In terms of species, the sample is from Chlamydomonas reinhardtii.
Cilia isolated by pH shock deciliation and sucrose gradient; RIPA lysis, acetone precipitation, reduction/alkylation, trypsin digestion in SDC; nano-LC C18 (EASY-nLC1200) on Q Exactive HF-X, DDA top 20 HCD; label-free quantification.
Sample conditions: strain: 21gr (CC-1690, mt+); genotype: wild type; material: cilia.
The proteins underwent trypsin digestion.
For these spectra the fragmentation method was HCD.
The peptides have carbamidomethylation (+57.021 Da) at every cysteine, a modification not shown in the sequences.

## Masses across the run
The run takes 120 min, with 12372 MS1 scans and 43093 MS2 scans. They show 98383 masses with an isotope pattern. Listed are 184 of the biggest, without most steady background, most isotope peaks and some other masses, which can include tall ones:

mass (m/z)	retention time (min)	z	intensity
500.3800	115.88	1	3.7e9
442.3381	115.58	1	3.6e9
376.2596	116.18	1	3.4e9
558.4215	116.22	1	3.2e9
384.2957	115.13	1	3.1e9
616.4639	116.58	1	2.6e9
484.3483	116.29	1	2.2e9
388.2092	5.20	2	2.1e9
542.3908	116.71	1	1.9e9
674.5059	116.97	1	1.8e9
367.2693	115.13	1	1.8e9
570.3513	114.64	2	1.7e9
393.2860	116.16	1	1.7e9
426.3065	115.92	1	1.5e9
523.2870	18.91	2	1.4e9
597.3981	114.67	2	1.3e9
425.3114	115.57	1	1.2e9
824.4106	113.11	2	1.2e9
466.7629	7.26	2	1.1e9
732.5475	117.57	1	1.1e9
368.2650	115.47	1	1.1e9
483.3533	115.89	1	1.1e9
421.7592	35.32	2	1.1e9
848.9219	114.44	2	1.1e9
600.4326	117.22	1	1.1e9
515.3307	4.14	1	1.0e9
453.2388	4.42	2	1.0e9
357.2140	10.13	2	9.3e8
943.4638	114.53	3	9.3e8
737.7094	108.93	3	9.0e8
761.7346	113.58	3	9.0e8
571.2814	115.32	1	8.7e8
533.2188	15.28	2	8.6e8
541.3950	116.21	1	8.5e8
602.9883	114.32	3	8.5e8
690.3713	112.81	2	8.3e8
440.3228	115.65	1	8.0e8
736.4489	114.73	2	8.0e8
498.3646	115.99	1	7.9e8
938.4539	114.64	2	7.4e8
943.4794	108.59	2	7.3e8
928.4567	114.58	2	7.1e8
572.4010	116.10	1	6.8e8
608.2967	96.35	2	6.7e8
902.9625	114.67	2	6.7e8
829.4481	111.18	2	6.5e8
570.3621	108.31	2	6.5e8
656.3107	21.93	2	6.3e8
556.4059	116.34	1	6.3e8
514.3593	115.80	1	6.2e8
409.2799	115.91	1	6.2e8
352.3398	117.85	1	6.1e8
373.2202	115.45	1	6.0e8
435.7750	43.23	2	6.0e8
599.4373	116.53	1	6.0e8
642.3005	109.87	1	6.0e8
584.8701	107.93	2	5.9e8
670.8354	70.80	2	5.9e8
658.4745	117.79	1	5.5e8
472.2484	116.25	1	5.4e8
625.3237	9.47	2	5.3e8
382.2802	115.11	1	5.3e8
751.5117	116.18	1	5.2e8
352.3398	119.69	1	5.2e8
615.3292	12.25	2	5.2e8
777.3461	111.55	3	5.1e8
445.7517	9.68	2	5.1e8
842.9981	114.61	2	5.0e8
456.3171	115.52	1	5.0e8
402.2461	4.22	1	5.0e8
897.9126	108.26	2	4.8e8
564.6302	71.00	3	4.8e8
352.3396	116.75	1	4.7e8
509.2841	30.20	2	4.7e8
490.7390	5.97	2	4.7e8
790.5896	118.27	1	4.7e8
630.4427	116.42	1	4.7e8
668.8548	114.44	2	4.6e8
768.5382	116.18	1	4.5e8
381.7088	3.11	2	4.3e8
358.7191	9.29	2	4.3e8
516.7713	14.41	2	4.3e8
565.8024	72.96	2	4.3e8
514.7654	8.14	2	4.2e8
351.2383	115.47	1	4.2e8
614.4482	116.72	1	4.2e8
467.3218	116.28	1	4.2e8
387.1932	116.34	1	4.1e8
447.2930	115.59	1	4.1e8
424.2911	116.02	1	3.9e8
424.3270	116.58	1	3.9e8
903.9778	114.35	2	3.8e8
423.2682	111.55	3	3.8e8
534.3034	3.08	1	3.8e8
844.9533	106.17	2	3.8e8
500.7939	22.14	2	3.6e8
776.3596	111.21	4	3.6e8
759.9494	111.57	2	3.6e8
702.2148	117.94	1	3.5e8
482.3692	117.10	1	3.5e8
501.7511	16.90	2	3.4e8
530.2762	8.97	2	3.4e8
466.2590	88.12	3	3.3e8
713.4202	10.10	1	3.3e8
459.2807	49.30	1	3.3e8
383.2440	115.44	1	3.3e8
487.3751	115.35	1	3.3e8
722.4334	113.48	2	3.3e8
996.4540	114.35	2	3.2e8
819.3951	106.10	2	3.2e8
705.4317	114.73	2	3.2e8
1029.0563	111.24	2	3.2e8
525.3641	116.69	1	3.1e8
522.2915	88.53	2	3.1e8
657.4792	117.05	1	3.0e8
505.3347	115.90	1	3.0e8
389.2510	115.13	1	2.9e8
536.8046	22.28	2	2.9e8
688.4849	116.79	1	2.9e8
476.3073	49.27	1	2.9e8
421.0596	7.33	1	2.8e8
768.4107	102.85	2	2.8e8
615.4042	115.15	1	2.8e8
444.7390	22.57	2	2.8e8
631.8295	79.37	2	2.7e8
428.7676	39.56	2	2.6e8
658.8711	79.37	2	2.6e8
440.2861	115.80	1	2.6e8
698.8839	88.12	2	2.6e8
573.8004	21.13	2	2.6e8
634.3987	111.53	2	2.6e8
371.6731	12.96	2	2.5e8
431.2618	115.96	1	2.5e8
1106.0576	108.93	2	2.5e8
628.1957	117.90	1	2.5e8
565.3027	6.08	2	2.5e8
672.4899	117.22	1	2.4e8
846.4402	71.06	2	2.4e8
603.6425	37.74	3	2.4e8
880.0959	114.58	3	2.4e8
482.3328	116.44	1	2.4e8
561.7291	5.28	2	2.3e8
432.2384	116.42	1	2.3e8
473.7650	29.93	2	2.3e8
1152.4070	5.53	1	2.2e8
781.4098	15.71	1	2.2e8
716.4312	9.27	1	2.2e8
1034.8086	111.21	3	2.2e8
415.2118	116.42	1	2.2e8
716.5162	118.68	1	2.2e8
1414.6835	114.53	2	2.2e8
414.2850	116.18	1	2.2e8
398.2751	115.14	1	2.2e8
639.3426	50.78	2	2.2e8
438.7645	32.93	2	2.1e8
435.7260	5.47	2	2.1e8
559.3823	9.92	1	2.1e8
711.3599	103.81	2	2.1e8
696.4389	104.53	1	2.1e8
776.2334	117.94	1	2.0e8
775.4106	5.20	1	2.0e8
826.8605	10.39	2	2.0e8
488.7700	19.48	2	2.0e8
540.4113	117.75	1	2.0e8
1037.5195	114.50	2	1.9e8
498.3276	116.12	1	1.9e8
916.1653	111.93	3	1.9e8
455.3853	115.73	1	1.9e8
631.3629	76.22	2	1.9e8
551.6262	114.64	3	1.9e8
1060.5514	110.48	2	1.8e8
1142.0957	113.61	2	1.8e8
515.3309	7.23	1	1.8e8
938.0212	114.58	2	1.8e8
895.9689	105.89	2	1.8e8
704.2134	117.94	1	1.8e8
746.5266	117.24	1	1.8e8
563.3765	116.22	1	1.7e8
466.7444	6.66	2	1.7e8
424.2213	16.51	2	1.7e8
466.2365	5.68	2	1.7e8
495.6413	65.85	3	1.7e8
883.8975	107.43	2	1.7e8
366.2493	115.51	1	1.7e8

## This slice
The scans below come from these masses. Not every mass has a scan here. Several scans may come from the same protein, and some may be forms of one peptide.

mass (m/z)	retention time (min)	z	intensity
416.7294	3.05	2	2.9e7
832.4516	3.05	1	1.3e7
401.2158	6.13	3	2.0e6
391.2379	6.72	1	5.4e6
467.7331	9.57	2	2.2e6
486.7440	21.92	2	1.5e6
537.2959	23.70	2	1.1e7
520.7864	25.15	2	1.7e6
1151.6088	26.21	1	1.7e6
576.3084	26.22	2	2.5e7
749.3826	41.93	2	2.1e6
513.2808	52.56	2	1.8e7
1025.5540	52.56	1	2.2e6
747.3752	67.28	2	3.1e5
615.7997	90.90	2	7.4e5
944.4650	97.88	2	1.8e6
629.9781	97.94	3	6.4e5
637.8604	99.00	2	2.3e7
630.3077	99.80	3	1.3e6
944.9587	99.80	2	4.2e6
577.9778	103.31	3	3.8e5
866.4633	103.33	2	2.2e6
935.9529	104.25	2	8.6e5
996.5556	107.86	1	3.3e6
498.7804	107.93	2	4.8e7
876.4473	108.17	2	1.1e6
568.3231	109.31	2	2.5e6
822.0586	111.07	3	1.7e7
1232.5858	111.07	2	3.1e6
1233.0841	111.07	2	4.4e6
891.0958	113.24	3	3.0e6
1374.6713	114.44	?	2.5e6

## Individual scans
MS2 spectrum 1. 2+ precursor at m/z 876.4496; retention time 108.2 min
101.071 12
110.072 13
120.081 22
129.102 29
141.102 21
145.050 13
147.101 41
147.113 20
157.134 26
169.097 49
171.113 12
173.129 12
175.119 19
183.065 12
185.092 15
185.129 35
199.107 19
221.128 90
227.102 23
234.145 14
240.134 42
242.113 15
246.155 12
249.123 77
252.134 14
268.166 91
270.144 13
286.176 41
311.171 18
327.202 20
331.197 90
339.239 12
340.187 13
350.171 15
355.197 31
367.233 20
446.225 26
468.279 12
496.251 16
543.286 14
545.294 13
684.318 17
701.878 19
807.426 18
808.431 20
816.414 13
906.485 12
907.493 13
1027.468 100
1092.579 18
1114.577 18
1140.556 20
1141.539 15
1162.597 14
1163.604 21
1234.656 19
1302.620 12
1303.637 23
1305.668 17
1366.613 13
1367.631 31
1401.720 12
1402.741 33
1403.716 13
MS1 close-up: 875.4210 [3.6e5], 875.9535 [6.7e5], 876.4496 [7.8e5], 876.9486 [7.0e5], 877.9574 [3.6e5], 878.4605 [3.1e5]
Annotated peaks:
- F immonium, 120.08
- y1-18, 129.10
- y1, 147.11
- a2, 221.13
- y2, 234.15
- internal PAA, 240.13
- b2, 249.12
- internal TPA-18, 252.13
- internal TPA, 270.14
- internal PAAA, 311.17
- y3, 331.20
- b3, 350.17
- y4, 446.23
- y5, 545.29
- y7, 807.43
- y8, 906.49
- y8+i, 907.49
- y11, 1163.60
- y13, 1305.67
ID: TFTPAAAN(+0.98)AVYVVDPSK (90%)

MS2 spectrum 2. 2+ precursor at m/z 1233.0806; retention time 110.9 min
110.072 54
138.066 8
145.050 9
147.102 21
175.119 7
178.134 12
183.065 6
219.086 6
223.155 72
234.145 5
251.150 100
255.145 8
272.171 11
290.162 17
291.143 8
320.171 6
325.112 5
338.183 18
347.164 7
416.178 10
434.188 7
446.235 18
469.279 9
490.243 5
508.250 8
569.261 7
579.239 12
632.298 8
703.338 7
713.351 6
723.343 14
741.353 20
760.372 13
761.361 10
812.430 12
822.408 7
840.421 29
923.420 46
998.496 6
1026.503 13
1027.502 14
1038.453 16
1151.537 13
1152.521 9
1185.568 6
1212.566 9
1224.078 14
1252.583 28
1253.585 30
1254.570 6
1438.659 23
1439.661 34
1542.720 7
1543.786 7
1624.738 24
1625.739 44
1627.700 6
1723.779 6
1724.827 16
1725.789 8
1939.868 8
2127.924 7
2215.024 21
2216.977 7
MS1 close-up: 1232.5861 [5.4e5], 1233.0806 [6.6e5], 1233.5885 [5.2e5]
Annotated peaks:
- H immonium, 110.07
- y1, 175.12
- a2, 223.16
- b2, 251.15
- y2-17, 255.15
- y2, 272.17
- b3-18, 320.17
- b3, 338.18
- y4, 446.24
- b5-18, 508.25
- y6, 632.30
- y7, 703.34
- b7-18, 723.34
- b7, 741.35
- a8, 812.43
- b8-18, 822.41
- b8, 840.42
- y9, 923.42
- b9, 1026.50
- b9+i, 1027.50
- y10, 1038.45
- y11, 1151.54
- b10, 1212.57
- precursor-17^2, 1224.08
- y12, 1252.58
- y12+i, 1253.59
- y13, 1438.66
- y13+i, 1439.66
- y14, 1624.74
- y14+i, 1625.74
ID: HLSSTSQVWWTIDYGAGESSPR with an M+1 precursor (90%)

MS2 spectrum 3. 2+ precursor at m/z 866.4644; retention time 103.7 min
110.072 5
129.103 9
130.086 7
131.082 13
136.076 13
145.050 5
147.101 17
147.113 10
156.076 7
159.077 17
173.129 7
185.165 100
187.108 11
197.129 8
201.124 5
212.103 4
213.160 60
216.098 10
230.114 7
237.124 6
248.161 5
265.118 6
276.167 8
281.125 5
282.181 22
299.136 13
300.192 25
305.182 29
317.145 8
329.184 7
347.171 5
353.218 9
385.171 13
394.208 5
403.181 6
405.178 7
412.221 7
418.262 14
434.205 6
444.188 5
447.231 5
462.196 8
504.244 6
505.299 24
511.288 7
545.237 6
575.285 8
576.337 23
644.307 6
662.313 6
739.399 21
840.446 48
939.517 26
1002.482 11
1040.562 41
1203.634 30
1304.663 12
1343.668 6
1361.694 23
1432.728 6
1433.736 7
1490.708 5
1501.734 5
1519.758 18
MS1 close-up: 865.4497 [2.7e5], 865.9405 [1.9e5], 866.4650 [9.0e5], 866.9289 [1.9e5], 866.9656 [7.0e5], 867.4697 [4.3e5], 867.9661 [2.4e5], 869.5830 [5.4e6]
Annotated peaks:
- y1-18, 129.10
- y1-17, 130.09
- internal SA-28, 131.08
- Y immonium, 136.08
- y1, 147.11
- internal SA, 159.08
- internal TV-28, 173.13
- a2, 185.17
- internal VS, 187.11
- internal TV, 201.12
- internal AGT-18, 212.10
- b2, 213.16
- internal SAG, 216.10
- internal AGT, 230.11
- internal TY-28, 237.12
- y2, 248.16
- internal TY, 265.12
- b3-18, 282.18
- b3, 300.19
- y3, 305.18
- internal SAGT, 317.15
- internal ASIG, 329.18
- b4-18, 353.22
- y4, 418.26
- y5, 505.30
- b6-18, 511.29
- y6, 576.34
- y7, 739.40
- y8, 840.45
- y9, 939.52
- y10, 1040.56
- y11, 1203.63
- y12, 1304.66
- y13, 1361.69
- y14, 1432.73
- y14+i, 1433.74
- y15, 1519.76
ID: LVSAGTYTVTYASIGTK (99%)

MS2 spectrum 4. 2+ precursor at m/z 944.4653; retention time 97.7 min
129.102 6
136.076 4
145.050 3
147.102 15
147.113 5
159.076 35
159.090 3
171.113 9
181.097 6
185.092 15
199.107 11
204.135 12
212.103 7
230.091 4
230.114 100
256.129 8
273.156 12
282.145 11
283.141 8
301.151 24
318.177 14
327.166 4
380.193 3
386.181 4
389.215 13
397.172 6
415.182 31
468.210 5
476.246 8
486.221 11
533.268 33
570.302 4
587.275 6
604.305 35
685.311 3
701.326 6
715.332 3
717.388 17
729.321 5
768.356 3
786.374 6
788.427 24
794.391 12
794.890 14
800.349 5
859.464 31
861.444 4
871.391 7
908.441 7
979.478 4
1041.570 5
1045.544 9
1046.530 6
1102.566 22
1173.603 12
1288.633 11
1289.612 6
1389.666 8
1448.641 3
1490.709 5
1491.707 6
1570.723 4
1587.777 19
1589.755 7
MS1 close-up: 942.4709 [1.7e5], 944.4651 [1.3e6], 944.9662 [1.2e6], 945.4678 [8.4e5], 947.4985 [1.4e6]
Annotated peaks:
- y1-18, 129.10
- y1, 147.11
- b2, 159.08
- W immonium, 159.09
- internal PT-28, 171.11
- internal PT-18, 181.10
- internal PT, 199.11
- y2, 204.14
- b3-18, 212.10
- b3, 230.11
- a4, 273.16
- b4-18, 283.14
- b4, 301.15
- y3, 318.18
- b5-18, 380.19
- internal AGWA, 386.18
- y4, 389.22
- internal PTTD, 415.18
- y5, 476.25
- internal PTTDA, 486.22
- y6, 533.27
- y7-17, 587.28
- y7, 604.31
- b8, 715.33
- y8, 717.39
- b9-18, 768.36
- y9, 788.43
- y17^2, 794.39
- y17^2+i, 794.89
- y10, 859.46
- y11, 1045.54
- y12, 1102.57
- y13, 1173.60
- y14, 1288.63
- y15, 1389.67
- y17, 1587.78
ID: TGAAPTTDAGWAALAGSANGK (99%)

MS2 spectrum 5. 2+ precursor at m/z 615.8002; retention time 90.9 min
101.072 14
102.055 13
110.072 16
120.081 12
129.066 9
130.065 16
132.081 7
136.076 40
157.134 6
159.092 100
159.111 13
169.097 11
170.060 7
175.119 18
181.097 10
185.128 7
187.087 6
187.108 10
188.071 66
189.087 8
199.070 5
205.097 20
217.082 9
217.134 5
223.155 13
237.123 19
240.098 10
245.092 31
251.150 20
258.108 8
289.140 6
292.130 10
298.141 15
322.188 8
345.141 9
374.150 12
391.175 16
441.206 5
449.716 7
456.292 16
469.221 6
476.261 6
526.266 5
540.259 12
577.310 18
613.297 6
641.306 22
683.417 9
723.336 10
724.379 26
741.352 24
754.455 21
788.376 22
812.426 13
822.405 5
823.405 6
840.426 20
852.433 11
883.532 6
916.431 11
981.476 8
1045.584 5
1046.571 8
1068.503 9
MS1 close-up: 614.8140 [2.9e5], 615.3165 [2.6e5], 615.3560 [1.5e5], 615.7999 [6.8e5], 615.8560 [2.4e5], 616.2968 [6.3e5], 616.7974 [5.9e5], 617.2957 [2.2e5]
Annotated peaks:
- Q immonium, 101.07
- H immonium, 110.07
- W immonium, 159.09
- y1-18, 187.09
- y1, 205.10
- a2, 223.16
- b2, 251.15
- b6-18^2, 298.14
- y2, 391.18
- b5, 526.27
- b6, 613.30
- b7-18, 723.34
- b7, 741.35
- y6-18, 788.38
- a8, 812.43
- b8-18, 822.41
- b8-17, 823.41
- b8, 840.43
ID: HLSSTSQVWW (99%)

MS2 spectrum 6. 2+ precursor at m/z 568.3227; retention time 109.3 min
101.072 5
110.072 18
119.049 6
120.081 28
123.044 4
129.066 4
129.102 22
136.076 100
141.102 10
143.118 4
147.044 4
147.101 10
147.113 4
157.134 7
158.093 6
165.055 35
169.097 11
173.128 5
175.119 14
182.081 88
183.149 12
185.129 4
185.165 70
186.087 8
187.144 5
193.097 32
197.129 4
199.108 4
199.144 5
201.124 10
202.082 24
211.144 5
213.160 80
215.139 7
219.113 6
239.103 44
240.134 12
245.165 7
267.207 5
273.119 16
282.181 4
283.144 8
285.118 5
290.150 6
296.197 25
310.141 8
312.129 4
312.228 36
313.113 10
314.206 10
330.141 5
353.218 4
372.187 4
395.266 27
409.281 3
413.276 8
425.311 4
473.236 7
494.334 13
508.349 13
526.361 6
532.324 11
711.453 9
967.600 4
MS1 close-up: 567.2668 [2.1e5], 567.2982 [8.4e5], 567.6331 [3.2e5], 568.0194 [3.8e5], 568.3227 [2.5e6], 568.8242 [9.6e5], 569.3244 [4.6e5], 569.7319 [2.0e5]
Annotated peaks:
- internal AG-28, 101.07
- internal AG, 129.07
- Y immonium, 136.08
- internal NA-28, 158.09
- internal TV-28, 173.13
- y1, 182.08
- a2, 185.17
- internal NA, 186.09
- internal IT-28, 187.14
- internal IT-18, 197.13
- internal VV, 199.14
- internal TV, 201.12
- internal SN, 202.08
- b2, 213.16
- internal IT, 215.14
- y2, 239.10
- internal SNA, 273.12
- internal VIT-18, 296.20
- y3, 310.14
- b3, 312.23
- internal VIT, 314.21
- internal SNAG, 330.14
- internal VSNA, 372.19
- internal VVIT, 413.28
- b4, 425.31
- b5-18, 508.35
- b5, 526.36
ID: IVVITVSNAGY (99%)

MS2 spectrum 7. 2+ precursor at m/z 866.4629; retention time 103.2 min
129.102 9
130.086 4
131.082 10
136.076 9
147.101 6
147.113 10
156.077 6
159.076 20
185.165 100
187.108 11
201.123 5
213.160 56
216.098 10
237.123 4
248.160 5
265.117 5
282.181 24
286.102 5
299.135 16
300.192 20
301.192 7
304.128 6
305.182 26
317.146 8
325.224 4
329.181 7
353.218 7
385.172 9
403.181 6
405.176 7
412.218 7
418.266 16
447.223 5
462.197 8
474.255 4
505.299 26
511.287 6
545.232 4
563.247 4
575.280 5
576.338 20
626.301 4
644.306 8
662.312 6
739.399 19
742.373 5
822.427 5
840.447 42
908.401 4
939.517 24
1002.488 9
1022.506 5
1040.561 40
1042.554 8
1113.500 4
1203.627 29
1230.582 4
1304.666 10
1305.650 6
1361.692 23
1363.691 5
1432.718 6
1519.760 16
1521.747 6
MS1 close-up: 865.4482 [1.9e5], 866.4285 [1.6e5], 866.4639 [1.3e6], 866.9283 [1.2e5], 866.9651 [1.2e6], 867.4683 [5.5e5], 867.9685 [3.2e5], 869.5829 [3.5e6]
Same precursor as scan 3. Recurring here: that scan's y7, y8, y9, y10, y11, y12, y13 and y15.
Annotated peaks:
- y1-18, 129.10
- y1-17, 130.09
- internal SA-28, 131.08
- Y immonium, 136.08
- y1, 147.11
- internal SA, 159.08
- a2, 185.17
- internal VS, 187.11
- internal TV, 201.12
- b2, 213.16
- internal SAG, 216.10
- internal TY-28, 237.12
- y2, 248.16
- internal TY, 265.12
- b3-18, 282.18
- b3, 300.19
- y3, 305.18
- internal SAGT, 317.15
- internal ASIG, 329.18
- b4-18, 353.22
- y8-17^2, 412.22
- y4, 418.27
- y5, 505.30
- b6-18, 511.29
- y6, 576.34
- y7, 739.40
- y8, 840.45
- y9, 939.52
- y10, 1040.56
- y11, 1203.63
- y12, 1304.67
- y13, 1361.69
- y15, 1519.76
ID: LVSAGTYTVTYASIGTK (99%)

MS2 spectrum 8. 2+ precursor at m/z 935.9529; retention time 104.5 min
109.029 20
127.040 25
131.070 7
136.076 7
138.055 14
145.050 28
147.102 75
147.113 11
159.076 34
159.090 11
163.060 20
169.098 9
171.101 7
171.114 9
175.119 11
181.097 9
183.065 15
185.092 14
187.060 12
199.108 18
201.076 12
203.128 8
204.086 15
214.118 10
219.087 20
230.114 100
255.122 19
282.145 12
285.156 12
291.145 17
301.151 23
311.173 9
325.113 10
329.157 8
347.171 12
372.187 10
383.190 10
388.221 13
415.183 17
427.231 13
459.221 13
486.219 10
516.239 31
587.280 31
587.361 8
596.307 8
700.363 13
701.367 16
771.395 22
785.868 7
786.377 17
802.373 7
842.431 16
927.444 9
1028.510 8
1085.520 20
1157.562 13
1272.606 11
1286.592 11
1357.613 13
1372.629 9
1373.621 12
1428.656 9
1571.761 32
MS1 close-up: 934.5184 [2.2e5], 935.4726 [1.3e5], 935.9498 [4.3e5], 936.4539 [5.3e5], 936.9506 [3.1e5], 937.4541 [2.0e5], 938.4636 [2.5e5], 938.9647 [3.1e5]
Against scan 4, this peptide measures about 17.02 Da lighter. Shared peaks include scan 4's b2, b3, b4 and y1. Moved by the same mass: that scan's y4 to 372.19, y5 to 459.22, y6 to 516.24, y7 to 587.28, y8 to 700.36.
Annotated peaks:
- y1, 147.11
- b2, 159.08
- W immonium, 159.09
- b3, 230.11
- b4, 301.15
- internal WAA, 329.16
- y4, 372.19
- internal PTTD, 415.18
- y5, 459.22
- internal PTTDA, 486.22
- y6, 516.24
- y7, 587.28
- y8, 700.36
- y9, 771.40
- y17^2, 785.87
- b9, 786.38
- y10, 842.43
- precursor-17^2, 927.44
- y11, 1028.51
- y12, 1085.52
- y15, 1372.63
- y15+i, 1373.62
ID: TGAAPTTDAGWAALAGSAN(-17.03)GK (65%) or something else (35%)

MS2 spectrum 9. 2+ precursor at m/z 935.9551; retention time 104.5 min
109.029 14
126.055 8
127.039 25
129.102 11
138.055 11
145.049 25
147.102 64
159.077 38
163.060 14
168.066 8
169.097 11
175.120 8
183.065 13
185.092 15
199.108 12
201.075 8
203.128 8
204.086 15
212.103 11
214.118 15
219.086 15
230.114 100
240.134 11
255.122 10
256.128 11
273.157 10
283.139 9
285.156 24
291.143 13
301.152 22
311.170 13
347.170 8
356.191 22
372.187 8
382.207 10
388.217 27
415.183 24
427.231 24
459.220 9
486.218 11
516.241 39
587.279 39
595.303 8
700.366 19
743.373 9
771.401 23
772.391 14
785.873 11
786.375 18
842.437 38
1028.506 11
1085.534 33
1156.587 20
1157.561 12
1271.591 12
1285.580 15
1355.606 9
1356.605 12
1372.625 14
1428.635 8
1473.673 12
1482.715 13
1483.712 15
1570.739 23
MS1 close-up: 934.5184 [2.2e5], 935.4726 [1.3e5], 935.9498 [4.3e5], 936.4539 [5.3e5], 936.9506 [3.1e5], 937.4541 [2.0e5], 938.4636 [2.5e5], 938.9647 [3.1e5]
Against scan 4, the neutral mass is about 17.02 Da lighter. The peaks in common include scan 4's b2, b3 and b4. Shifted by that mass: scan 4's y4 to 372.19, y5 to 459.22, y6 to 516.24, y7 to 587.28, y8 to 700.37.
Annotated peaks:
- y1-18, 129.10
- b2, 159.08
- internal AP, 169.10
- internal PT, 199.11
- b3-18, 212.10
- b3, 230.11
- internal AAP, 240.13
- a4, 273.16
- b4-18, 283.14
- b4, 301.15
- y4, 372.19
- internal PTTD, 415.18
- y5, 459.22
- internal PTTDA, 486.22
- y6, 516.24
- y7, 587.28
- y8, 700.37
- y9, 771.40
- y17^2, 785.87
- b9, 786.38
- y10, 842.44
- y11, 1028.51
- y12, 1085.53
- y13, 1156.59
- y14, 1271.59
- y15-17, 1355.61
- y15-17+i, 1356.61
- y15, 1372.63
- y16, 1473.67
- b18, 1570.74
ID: TGAAPTTDAGWAALAGSAN(-17.03)GK (60%) or something else (40%)

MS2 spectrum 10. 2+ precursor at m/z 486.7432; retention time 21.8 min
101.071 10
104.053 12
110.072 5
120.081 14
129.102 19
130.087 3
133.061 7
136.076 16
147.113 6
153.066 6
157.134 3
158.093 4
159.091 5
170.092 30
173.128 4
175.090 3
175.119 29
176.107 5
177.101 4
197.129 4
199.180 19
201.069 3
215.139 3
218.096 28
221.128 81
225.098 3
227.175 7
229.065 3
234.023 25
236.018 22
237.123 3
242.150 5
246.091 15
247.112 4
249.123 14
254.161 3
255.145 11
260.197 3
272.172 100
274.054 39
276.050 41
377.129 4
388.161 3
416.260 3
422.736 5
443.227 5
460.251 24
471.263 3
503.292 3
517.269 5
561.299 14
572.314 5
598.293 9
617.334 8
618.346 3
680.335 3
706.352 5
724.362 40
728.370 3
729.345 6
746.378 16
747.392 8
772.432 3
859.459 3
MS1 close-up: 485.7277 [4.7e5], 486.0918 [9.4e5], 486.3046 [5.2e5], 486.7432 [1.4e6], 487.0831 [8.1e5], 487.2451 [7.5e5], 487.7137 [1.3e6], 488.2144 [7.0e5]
Annotated peaks:
- F immonium, 120.08
- Y immonium, 136.08
- y1-17, 158.09
- y1, 175.12
- a2, 221.13
- b2, 249.12
- y4-17, 443.23
- y4, 460.25
- y5, 561.30
- y6-18, 706.35
- y6, 724.36
ID: TFYTPSTR (99%)

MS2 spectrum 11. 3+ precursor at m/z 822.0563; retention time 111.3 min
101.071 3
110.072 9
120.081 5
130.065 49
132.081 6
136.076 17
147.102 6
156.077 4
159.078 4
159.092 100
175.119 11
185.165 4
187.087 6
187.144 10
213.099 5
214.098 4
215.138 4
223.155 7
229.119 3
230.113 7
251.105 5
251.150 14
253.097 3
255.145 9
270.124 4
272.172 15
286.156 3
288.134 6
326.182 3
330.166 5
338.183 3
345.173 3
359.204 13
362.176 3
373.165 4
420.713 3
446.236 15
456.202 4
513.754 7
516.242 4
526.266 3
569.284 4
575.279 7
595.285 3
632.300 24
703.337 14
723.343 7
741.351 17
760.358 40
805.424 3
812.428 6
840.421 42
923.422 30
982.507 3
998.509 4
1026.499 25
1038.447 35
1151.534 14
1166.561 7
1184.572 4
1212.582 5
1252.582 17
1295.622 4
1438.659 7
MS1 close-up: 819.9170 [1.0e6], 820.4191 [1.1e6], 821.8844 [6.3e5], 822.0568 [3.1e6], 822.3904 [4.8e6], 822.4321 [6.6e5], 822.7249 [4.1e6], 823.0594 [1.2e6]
Compared with scan 5, this peptide measures about 1233.56 Da heavier. Recurring here: scan 5's b2, b5, b7 and b8. Shifted by that mass: scan 5's y1 to 1438.66 (y13 here).
Annotated peaks:
- Q immonium, 101.07
- H immonium, 110.07
- Y immonium, 136.08
- W immonium, 159.09
- y1, 175.12
- internal TI-28, 187.14
- internal TI, 215.14
- a2, 223.16
- internal ID, 229.12
- b2, 251.15
- y2-17, 255.15
- internal WT-18, 270.12
- y2, 272.17
- internal VW, 286.16
- internal WT, 288.13
- internal TID, 330.17
- b3, 338.18
- internal WW-28, 345.17
- y3, 359.20
- b7-18^2, 362.18
- internal WW, 373.17
- b8^2, 420.71
- y4, 446.24
- b9^2, 513.75
- internal WTID, 516.24
- b5, 526.27
- y5, 575.28
- b6-18, 595.29
- y6, 632.30
- y7, 703.34
- b7-18, 723.34
- b7, 741.35
- y8, 760.36
- a8, 812.43
- b8, 840.42
- y9, 923.42
- a9, 998.51
- b9, 1026.50
- y10, 1038.45
- y11, 1151.53
- b10, 1212.58
- y12, 1252.58
- b11-18, 1295.62
- y13, 1438.66
ID: HLSSTSQVWWTIDYGAGESSPR (99%)

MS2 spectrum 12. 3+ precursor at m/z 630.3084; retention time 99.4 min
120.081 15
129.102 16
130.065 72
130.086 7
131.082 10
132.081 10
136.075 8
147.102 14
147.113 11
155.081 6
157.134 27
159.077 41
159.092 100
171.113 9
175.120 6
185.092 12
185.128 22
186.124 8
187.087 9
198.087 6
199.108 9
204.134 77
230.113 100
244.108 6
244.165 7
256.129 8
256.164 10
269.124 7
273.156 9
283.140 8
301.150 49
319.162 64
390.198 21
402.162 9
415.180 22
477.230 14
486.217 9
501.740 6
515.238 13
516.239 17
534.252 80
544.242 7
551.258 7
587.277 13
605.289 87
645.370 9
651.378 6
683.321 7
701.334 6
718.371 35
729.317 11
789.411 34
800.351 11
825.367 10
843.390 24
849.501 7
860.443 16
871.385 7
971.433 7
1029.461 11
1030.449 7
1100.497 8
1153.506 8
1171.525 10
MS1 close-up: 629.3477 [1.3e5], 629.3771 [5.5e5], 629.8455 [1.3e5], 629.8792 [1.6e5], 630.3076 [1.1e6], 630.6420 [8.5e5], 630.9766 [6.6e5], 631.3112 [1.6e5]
Compared with scan 4, this peptide measures about 0.99 Da heavier. Recurring here: scan 4's b2, b3, b4, y1 and y2. Moved by the same mass: that scan's y3 to 319.16, y4 to 390.20, y5 to 477.23, y6 to 534.25, y7 to 605.29.
Annotated peaks:
- y1-18, 129.10
- y1-17, 130.09
- a2, 131.08
- y1, 147.11
- internal AL-28, 157.13
- b2, 159.08
- W immonium, 159.09
- internal PT-28, 171.11
- internal AL, 185.13
- y2-18, 186.12
- y4-17^2, 187.09
- internal PT, 199.11
- y2, 204.13
- b3, 230.11
- internal GW, 244.11
- internal AAL, 256.16
- a4, 273.16
- b4-18, 283.14
- b4, 301.15
- y3, 319.16
- y4, 390.20
- internal PTTD, 415.18
- y5, 477.23
- internal PTTDA, 486.22
- y6-18, 516.24
- y6, 534.25
- y7-18, 587.28
- y7, 605.29
- y8, 718.37
- y9, 789.41
- b10-18, 825.37
- b10, 843.39
- y10, 860.44
- b11, 1029.46
- b12, 1100.50
ID: TGAAPTTDAGWAALAGSAN(+0.98)GK (99%)

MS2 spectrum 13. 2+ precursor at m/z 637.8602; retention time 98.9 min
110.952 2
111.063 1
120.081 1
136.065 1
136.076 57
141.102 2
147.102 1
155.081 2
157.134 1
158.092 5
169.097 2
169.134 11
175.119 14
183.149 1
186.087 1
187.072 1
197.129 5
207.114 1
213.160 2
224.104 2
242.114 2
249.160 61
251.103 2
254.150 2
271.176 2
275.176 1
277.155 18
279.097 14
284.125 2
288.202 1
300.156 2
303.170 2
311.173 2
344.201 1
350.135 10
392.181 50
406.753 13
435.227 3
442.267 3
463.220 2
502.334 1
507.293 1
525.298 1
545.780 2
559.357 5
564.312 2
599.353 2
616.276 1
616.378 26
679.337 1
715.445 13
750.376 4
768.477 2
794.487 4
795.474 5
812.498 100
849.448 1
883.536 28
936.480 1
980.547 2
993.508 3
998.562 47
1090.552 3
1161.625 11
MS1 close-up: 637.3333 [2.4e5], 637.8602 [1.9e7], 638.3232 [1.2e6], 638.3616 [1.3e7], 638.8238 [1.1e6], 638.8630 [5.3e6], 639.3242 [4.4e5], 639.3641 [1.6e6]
Annotated peaks:
- Y immonium, 136.08
- internal AP-28, 141.10
- y1-17, 158.09
- internal AP, 169.10
- internal PV-28, 169.13
- y1, 175.12
- internal DA, 187.07
- internal PV, 197.13
- a2, 249.16
- internal YD-28, 251.10
- internal PVG, 254.15
- y2-17, 271.18
- b2, 277.16
- internal YD, 279.10
- internal DAP, 284.13
- y2, 288.20
- internal PVGG, 311.17
- internal YDA, 350.14
- b3, 392.18
- y8^2, 406.75
- a4, 435.23
- y9^2, 442.27
- b4, 463.22
- y4, 502.33
- y5, 559.36
- y6-17, 599.35
- y6, 616.38
- y7, 715.45
- y8-18, 794.49
- y8-17, 795.47
- y8, 812.50
- y9, 883.54
- y10-18, 980.55
- y10, 998.56
- y11, 1161.63
ID: IYDAPVGGTLLR (99%)
Probable second peptide in the scan: NAPGSVADFLER [z=2] - b2 186.09, y4 564.31, y5 679.34, y6 750.38, y7 849.45, y8 936.48, y10 1090.55

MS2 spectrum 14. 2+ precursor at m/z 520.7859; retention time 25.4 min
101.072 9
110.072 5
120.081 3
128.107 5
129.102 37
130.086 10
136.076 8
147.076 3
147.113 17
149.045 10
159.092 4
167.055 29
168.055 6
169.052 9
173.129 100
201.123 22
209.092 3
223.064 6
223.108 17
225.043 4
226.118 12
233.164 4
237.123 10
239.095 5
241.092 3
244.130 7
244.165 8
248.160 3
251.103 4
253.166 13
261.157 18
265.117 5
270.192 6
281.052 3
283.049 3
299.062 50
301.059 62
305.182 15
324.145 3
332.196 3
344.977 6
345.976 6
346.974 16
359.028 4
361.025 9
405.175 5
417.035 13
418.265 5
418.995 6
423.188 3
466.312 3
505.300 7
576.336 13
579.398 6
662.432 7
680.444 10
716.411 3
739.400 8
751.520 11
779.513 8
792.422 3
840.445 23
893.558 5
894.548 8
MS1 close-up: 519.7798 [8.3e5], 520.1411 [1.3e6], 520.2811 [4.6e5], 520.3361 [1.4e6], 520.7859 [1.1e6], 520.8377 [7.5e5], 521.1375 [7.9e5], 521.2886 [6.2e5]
Compared with scan 7, the neutral mass is about 691.35 Da lighter. The peaks in common include that scan's y1, y2, y3, y4, y5, y6, y7 and y8.
Annotated peaks:
- y1-18, 129.10
- y1-17, 130.09
- Y immonium, 136.08
- y1, 147.11
- a2, 173.13
- b2, 201.12
- y2, 248.16
- y3, 305.18
- y4, 418.27
- internal TYAS, 423.19
- y5, 505.30
- y6, 576.34
- y7, 739.40
- y8, 840.45
ID: TVTYASIGTK (99%)

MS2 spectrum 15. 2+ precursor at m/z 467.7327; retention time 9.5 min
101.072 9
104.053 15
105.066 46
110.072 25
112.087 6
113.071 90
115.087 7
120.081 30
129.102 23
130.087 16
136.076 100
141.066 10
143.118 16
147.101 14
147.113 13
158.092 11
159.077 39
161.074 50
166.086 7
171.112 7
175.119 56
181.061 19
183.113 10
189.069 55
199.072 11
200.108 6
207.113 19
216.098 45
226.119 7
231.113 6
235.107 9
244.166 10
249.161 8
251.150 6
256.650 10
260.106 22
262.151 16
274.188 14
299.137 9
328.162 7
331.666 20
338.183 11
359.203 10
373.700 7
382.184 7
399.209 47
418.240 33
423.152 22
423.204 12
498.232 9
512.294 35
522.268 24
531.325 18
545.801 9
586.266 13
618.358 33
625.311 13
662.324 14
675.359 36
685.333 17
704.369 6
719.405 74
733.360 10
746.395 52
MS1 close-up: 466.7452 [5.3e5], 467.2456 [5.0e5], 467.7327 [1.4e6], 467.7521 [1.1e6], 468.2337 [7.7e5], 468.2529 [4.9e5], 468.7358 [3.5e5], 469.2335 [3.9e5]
Annotated peaks:
- M immonium, 104.05
- H immonium, 110.07
- R-17 immonium, 112.09
- Y immonium, 136.08
- y1-17, 158.09
- a2, 161.07
- y1, 175.12
- b2, 189.07
- y4^2, 256.65
- b3, 260.11
- y2, 262.15
- y5^2, 338.18
- y6^2, 373.70
- y3-17, 382.18
- y3, 399.21
- y4, 512.29
- y5, 675.36
- y6, 746.40
ID: GMAYLHSR (99%)
Probable second peptide in the scan: SQTSLGSVR [z=2] - b2 216.10, y2 274.19, y4 418.24, y5 531.33, y6 618.36, y7 719.41

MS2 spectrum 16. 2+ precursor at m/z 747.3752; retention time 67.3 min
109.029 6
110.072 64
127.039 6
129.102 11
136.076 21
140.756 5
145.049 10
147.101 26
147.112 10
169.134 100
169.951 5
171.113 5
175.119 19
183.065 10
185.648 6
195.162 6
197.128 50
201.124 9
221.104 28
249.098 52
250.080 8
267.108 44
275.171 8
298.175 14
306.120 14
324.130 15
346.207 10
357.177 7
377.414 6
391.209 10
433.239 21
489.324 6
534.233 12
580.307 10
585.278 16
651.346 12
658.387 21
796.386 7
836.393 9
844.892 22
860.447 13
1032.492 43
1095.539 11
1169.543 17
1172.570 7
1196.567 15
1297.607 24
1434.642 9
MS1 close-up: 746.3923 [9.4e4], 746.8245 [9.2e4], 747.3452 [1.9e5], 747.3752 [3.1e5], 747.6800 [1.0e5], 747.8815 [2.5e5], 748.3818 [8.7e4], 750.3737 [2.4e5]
Annotated peaks:
- y1-18, 129.10
- y1, 147.11
- a2, 169.13
- b2, 197.13
- y2-17, 201.12
- y3, 275.17
- b3, 298.18
- y4, 346.21
- y5, 433.24
- y6, 580.31
- y7, 651.35
- y12, 1196.57
ID: PVTTDDTIAFSAGAK (90%)

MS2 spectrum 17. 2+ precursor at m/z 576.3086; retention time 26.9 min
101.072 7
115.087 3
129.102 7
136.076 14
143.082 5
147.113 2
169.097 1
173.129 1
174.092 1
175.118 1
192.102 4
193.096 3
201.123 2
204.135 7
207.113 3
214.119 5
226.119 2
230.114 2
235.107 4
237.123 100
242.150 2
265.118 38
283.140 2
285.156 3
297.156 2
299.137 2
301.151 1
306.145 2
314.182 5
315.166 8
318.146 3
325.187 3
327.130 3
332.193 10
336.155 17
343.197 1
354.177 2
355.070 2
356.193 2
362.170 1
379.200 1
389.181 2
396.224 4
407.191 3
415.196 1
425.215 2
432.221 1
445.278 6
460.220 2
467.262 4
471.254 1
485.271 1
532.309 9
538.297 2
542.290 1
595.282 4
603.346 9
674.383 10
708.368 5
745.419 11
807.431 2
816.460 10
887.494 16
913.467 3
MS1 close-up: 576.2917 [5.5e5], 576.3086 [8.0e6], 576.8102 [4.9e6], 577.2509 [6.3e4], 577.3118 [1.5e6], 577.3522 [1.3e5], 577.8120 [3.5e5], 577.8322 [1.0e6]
Annotated peaks:
- Q immonium, 101.07
- internal AA-28, 115.09
- y1-18, 129.10
- Y immonium, 136.08
- internal AA, 143.08
- y1, 147.11
- internal SL-28, 173.13
- internal SL, 201.12
- y2, 204.14
- internal YA-28, 207.11
- internal AAA, 214.12
- internal AAS, 230.11
- internal YA, 235.11
- a2, 237.12
- internal LQ, 242.15
- b2, 265.12
- internal AAAA, 285.16
- internal AAAS, 301.15
- internal YAA, 306.15
- y3-18, 314.18
- y3-17, 315.17
- b3-18, 318.15
- y3, 332.19
- b3, 336.16
- internal AASL, 343.20
- a4, 379.20
- b4-18, 389.18
- b4, 407.19
- y4, 445.28
- b5-18, 460.22
- y5, 532.31
- y6, 603.35
- y7, 674.38
- y8, 745.42
- y9, 816.46
- y10, 887.49
ID: TYAAAAASLQGK (99%)

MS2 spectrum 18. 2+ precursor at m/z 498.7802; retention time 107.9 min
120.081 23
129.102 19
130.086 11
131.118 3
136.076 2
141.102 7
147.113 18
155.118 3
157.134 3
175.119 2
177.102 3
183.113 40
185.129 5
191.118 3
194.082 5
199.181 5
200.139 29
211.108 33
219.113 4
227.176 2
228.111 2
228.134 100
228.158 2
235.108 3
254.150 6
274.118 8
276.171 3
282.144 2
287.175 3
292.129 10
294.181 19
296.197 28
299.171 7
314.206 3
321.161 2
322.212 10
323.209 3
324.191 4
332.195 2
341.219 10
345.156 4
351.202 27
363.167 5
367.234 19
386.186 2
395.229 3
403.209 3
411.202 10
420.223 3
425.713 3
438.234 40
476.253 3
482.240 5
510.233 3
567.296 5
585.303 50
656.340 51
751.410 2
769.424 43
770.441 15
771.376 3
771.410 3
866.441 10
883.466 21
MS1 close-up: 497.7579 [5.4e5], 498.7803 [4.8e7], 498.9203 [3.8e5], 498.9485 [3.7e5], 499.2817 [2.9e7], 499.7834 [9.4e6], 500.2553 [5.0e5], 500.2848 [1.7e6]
Annotated peaks:
- F immonium, 120.08
- y1-18, 129.10
- y1-17, 130.09
- y1, 147.11
- internal LA-28, 157.13
- internal LA, 185.13
- internal AF-28, 191.12
- a2, 200.14
- b2-17, 211.11
- internal AF, 219.11
- b2, 228.13
- internal FS, 235.11
- internal FSG-18, 274.12
- y2-18, 276.17
- internal FSG, 292.13
- y2, 294.18
- internal NLA, 299.17
- b3-18, 323.21
- b3-17, 324.19
- internal LAF, 332.20
- b3, 341.22
- y3, 351.20
- internal AFSG, 363.17
- b4-17, 395.23
- y4-18, 420.22
- y4, 438.23
- y5-18, 567.30
- y5, 585.30
- y6, 656.34
- y7-18, 751.41
- y7, 769.42
- y8-17, 866.44
- y8, 883.47
ID: LNLAFSGFK (99%)

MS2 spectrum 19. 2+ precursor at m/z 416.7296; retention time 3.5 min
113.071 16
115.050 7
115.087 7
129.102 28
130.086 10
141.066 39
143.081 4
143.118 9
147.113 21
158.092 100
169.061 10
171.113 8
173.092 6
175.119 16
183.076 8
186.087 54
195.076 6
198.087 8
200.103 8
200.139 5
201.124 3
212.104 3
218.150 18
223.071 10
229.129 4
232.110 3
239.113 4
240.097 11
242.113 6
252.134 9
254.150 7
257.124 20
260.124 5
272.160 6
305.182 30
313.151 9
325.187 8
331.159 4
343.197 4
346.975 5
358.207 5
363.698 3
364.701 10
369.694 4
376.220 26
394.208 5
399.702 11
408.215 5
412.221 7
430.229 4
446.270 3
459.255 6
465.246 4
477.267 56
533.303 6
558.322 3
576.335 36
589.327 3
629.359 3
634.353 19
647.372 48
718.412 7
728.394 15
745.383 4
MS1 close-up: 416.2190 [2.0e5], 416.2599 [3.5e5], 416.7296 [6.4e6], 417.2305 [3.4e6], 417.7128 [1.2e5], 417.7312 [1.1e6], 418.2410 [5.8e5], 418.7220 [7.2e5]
Annotated peaks:
- internal AA-28, 115.09
- y1-18, 129.10
- y1-17, 130.09
- internal AA, 143.08
- internal AV-28, 143.12
- y1, 147.11
- a2, 158.09
- b2-17, 169.06
- internal AV, 171.11
- internal TA, 173.09
- b2, 186.09
- y2-18, 200.14
- y2-17, 201.12
- y2, 218.15
- a3, 229.13
- b3-18, 239.11
- b3-17, 240.10
- internal TAS-18, 242.11
- internal AVT-18, 254.15
- b3, 257.12
- internal TAS, 260.12
- internal AVT, 272.16
- y3, 305.18
- internal TASA, 331.16
- internal AAVT, 343.20
- y4-18, 358.21
- y4, 376.22
- precursor-17^2, 408.22
- y5-18, 459.26
- y5, 477.27
- y6-18, 558.32
- y6, 576.34
- y7-18, 629.36
- y7, 647.37
- y8, 718.41
ID: NAAVTASAK (99%)

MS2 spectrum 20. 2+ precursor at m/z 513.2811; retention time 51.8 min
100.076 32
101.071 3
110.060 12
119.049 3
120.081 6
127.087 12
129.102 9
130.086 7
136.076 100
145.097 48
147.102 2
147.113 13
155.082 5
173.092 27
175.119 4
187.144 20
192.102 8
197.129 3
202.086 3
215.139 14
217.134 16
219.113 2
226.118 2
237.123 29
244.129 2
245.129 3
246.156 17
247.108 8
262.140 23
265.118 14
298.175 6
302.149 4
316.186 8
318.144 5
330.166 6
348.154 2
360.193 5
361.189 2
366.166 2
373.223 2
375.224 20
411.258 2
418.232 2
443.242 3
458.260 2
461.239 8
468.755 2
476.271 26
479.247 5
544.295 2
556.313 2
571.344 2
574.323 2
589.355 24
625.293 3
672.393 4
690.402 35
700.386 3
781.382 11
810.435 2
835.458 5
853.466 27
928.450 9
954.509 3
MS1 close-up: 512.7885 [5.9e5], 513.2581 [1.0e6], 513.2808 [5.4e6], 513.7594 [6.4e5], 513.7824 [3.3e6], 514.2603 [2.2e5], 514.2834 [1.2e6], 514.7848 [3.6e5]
Annotated peaks:
- y1-18, 129.10
- y1-17, 130.09
- Y immonium, 136.08
- a2, 145.10
- y1, 147.11
- b2-18, 155.08
- b2, 173.09
- internal TL-28, 187.14
- internal TL-18, 197.13
- internal TL, 215.14
- internal TY-28, 237.12
- y2-18, 244.13
- internal TY-18, 247.11
- y2, 262.14
- internal TY, 265.12
- internal TLT-18, 298.18
- internal TLT, 316.19
- b3-18, 318.14
- internal TLD, 330.17
- internal TYT-18, 348.15
- internal TYT, 366.17
- y3, 375.22
- y7-18^2, 418.23
- y4-18, 458.26
- y8-18^2, 468.76
- y4, 476.27
- internal TYTL, 479.25
- y5-18, 571.34
- y5, 589.36
- y6-18, 672.39
- y6, 690.40
- y7-18, 835.46
- y7, 853.47
- y8, 954.51
ID: ATYTLTLDK (99%)

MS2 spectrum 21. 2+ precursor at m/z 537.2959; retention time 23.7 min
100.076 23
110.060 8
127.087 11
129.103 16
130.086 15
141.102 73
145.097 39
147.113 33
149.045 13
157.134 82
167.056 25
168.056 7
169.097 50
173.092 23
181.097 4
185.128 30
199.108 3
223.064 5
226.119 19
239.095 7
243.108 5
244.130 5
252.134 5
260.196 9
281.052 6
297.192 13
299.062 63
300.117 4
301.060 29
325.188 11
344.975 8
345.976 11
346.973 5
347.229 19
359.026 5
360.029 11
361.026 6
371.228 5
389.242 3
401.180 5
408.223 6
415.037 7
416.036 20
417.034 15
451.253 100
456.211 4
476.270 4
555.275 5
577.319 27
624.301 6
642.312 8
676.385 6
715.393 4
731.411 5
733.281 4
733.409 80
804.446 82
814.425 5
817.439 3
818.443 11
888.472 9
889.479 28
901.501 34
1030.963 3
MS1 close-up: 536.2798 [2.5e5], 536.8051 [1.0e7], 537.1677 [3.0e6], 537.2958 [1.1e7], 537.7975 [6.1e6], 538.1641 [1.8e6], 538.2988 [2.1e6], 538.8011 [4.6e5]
Annotated peaks:
- y1-18, 129.10
- y1-17, 130.09
- internal PA-28, 141.10
- a2, 145.10
- y1, 147.11
- internal PA, 169.10
- b2, 173.09
- internal TP-18, 181.10
- internal TP, 199.11
- internal PAG, 226.12
- b3-18, 252.13
- y2, 260.20
- internal PAGV, 325.19
- y3, 347.23
- y9^2, 451.25
- y4, 476.27
- internal PAGVTE, 555.28
- y5, 577.32
- y6, 676.39
- y7-18, 715.39
- y7, 733.41
- y8, 804.45
- y9, 901.50
ID: ATPAGVTESIK (99%)

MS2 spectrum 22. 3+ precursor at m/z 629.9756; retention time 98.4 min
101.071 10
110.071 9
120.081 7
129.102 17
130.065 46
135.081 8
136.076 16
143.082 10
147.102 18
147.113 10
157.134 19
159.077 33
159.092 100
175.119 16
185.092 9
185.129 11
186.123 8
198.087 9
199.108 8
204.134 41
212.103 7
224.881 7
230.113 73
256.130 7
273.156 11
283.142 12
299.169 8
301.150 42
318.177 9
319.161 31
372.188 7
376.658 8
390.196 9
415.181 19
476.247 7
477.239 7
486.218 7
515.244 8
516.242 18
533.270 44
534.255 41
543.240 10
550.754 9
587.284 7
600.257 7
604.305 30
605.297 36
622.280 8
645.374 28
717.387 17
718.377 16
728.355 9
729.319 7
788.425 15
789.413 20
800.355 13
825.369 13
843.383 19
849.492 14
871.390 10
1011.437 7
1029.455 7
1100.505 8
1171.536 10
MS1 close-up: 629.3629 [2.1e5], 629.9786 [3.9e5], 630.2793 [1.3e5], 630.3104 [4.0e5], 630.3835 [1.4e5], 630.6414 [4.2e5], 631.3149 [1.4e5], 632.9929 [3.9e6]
Same neutral mass as scan 4, at another charge. The peaks in common include that scan's y1, y2, y3, y5, y6, y7, y8 and y9.
Annotated peaks:
- y1-18, 129.10
- internal AA, 143.08
- y1, 147.11
- internal AL-28, 157.13
- b2, 159.08
- W immonium, 159.09
- internal AL, 185.13
- y2-18, 186.12
- internal PT, 199.11
- y2, 204.13
- b3-18, 212.10
- b3, 230.11
- a4, 273.16
- b4-18, 283.14
- b4, 301.15
- y3, 318.18
- y4-17, 372.19
- internal PTTD, 415.18
- y5, 476.25
- internal PTTDA, 486.22
- y6-17, 516.24
- y6, 533.27
- internal PTTDAG, 543.24
- y7-17, 587.28
- y7, 604.31
- y8, 717.39
- y9, 788.43
- b10-18, 825.37
- b10, 843.38
- b11, 1029.46
- b12, 1100.51
- b13, 1171.54
ID: TGAAPTTDAGWAALAGSANGK (90%)

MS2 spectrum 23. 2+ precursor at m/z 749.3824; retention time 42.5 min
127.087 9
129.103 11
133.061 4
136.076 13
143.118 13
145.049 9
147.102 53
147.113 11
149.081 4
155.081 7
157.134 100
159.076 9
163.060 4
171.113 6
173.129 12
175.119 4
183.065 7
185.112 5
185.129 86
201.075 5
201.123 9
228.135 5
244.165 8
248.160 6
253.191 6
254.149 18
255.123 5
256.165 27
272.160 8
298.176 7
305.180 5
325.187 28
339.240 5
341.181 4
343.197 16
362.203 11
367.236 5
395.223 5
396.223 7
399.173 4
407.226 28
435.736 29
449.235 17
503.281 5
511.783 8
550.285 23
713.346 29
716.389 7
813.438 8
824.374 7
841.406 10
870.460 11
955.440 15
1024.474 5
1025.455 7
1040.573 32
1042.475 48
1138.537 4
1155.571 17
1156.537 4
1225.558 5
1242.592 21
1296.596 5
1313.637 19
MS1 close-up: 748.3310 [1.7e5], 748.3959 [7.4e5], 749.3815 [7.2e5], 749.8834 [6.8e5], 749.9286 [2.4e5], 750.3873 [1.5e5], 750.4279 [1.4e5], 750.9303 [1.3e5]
Annotated peaks:
- y1-18, 129.10
- Y immonium, 136.08
- y1, 147.11
- a2, 157.13
- internal AS, 159.08
- internal SL-28, 173.13
- b2, 185.13
- internal SL, 201.12
- y2, 248.16
- internal IAS-18, 254.15
- b3, 256.17
- internal IAS, 272.16
- y3, 305.18
- b4-18, 325.19
- b4, 343.20
- y4, 362.20
- y5, 449.24
- y6, 550.29
- y7, 713.35
- y8-17, 824.37
- y8, 841.41
- y9, 955.44
- y10-18, 1024.47
- y10-17, 1025.46
- y10, 1042.48
- y11-17, 1138.54
- y11, 1155.57
- y12-17, 1225.56
- y12, 1242.59
- y13-17, 1296.60
- y13, 1313.64
ID: AIASLSNQYTSGGTK (99%)

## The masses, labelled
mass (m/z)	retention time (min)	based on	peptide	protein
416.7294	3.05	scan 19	NAAVTASAK	Tyrosine-protein kinase ephrin type A/B receptor-like domain-containing protein (A8J9H7)
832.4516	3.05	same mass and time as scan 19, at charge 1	NAAVTASAK	Tyrosine-protein kinase ephrin type A/B receptor-like domain-containing protein (A8J9H7)
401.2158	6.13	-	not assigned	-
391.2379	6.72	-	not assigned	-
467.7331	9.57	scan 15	GMAYLHSR	Protein kinase domain-containing protein (A0A2K3DWW9)
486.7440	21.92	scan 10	TFYTPSTR	Protein kinase domain-containing protein (A0A2K3DWW9)
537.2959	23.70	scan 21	ATPAGVTESIK	Tyrosine-protein kinase ephrin type A/B receptor-like domain-containing protein (A8J9H7)
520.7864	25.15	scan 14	TVTYASIGTK	Tyrosine-protein kinase ephrin type A/B receptor-like domain-containing protein (A8J9H7)
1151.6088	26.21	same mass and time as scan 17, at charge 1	TYAAAAASLQGK	Tyrosine-protein kinase ephrin type A/B receptor-like domain-containing protein (A8J9H7)
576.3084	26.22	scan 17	TYAAAAASLQGK	Tyrosine-protein kinase ephrin type A/B receptor-like domain-containing protein (A8J9H7)
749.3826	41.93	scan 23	AIASLSNQYTSGGTK	Tyrosine-protein kinase ephrin type A/B receptor-like domain-containing protein (A8J9H7)
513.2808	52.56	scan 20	ATYTLTLDK	Tyrosine-protein kinase ephrin type A/B receptor-like domain-containing protein (A8J9H7)
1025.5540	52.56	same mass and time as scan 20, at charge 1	ATYTLTLDK	Tyrosine-protein kinase ephrin type A/B receptor-like domain-containing protein (A8J9H7)
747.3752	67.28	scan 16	PVTTDDTIAFSAGAK	Tyrosine-protein kinase ephrin type A/B receptor-like domain-containing protein (A8J9H7)
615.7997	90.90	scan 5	HLSSTSQVWW	Tyrosine-protein kinase ephrin type A/B receptor-like domain-containing protein (A8J9H7)
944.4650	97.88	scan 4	TGAAPTTDAGWAALAGSANGK	Tyrosine-protein kinase ephrin type A/B receptor-like domain-containing protein (A8J9H7)
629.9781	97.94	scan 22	TGAAPTTDAGWAALAGSANGK	Tyrosine-protein kinase ephrin type A/B receptor-like domain-containing protein (A8J9H7)
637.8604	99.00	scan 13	IYDAPVGGTLLR	Tyrosine-protein kinase ephrin type A/B receptor-like domain-containing protein (A8J9H7)
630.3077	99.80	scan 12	TGAAPTTDAGWAALAGSAN(+0.98)GK	Tyrosine-protein kinase ephrin type A/B receptor-like domain-containing protein (A8J9H7)
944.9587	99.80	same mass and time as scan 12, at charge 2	TGAAPTTDAGWAALAGSAN(+0.98)GK	Tyrosine-protein kinase ephrin type A/B receptor-like domain-containing protein (A8J9H7)
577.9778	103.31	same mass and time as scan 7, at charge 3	LVSAGTYTVTYASIGTK	Tyrosine-protein kinase ephrin type A/B receptor-like domain-containing protein (A8J9H7)
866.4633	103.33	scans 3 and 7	LVSAGTYTVTYASIGTK	Tyrosine-protein kinase ephrin type A/B receptor-like domain-containing protein (A8J9H7)
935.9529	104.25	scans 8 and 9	TGAAPTTDAGWAALAGSAN(-17.03)GK (uncertain)	Tyrosine-protein kinase ephrin type A/B receptor-like domain-containing protein (A8J9H7), if the peptide is right
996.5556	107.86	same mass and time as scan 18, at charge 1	LNLAFSGFK	Tyrosine-protein kinase ephrin type A/B receptor-like domain-containing protein (A8J9H7)
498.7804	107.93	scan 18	LNLAFSGFK	Tyrosine-protein kinase ephrin type A/B receptor-like domain-containing protein (A8J9H7)
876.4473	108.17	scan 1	TFTPAAAN(+0.98)AVYVVDPSK	Tyrosine-protein kinase ephrin type A/B receptor-like domain-containing protein (A8J9H7)
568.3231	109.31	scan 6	IVVITVSNAGY	Tyrosine-protein kinase ephrin type A/B receptor-like domain-containing protein (A8J9H7)
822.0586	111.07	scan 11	HLSSTSQVWWTIDYGAGESSPR	Tyrosine-protein kinase ephrin type A/B receptor-like domain-containing protein (A8J9H7)
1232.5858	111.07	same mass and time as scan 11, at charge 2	HLSSTSQVWWTIDYGAGESSPR	Tyrosine-protein kinase ephrin type A/B receptor-like domain-containing protein (A8J9H7)
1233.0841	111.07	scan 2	HLSSTSQVWWTIDYGAGESSPR with an M+1 precursor	Tyrosine-protein kinase ephrin type A/B receptor-like domain-containing protein (A8J9H7)
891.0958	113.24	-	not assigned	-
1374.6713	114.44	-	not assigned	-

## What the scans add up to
- Scans 1, 2, 3, 4, 5, 6, 7, 11, 12, 13, 14, 16, 17, 18, 19, 20, 21, 22 and 23: 15 peptides of Tyrosine-protein kinase ephrin type A/B receptor-like domain-containing protein (CHLRE_16g650600v5, A8J9H7). These scans cover residues 43-51, 109-125, 168-176, 240-268, 375-385, 396-432, 447-461, 523-533, 580-591, 667-687 and 778-786 of its 1987 residues. Scans 8 and 9 may belong here too.
- Scans 10 and 15: 2 peptides of Protein kinase domain-containing protein (CHLRE_03g168150v5, A0A2K3DWW9). These scans cover residues 249-256 and 268-275 of its 466 residues.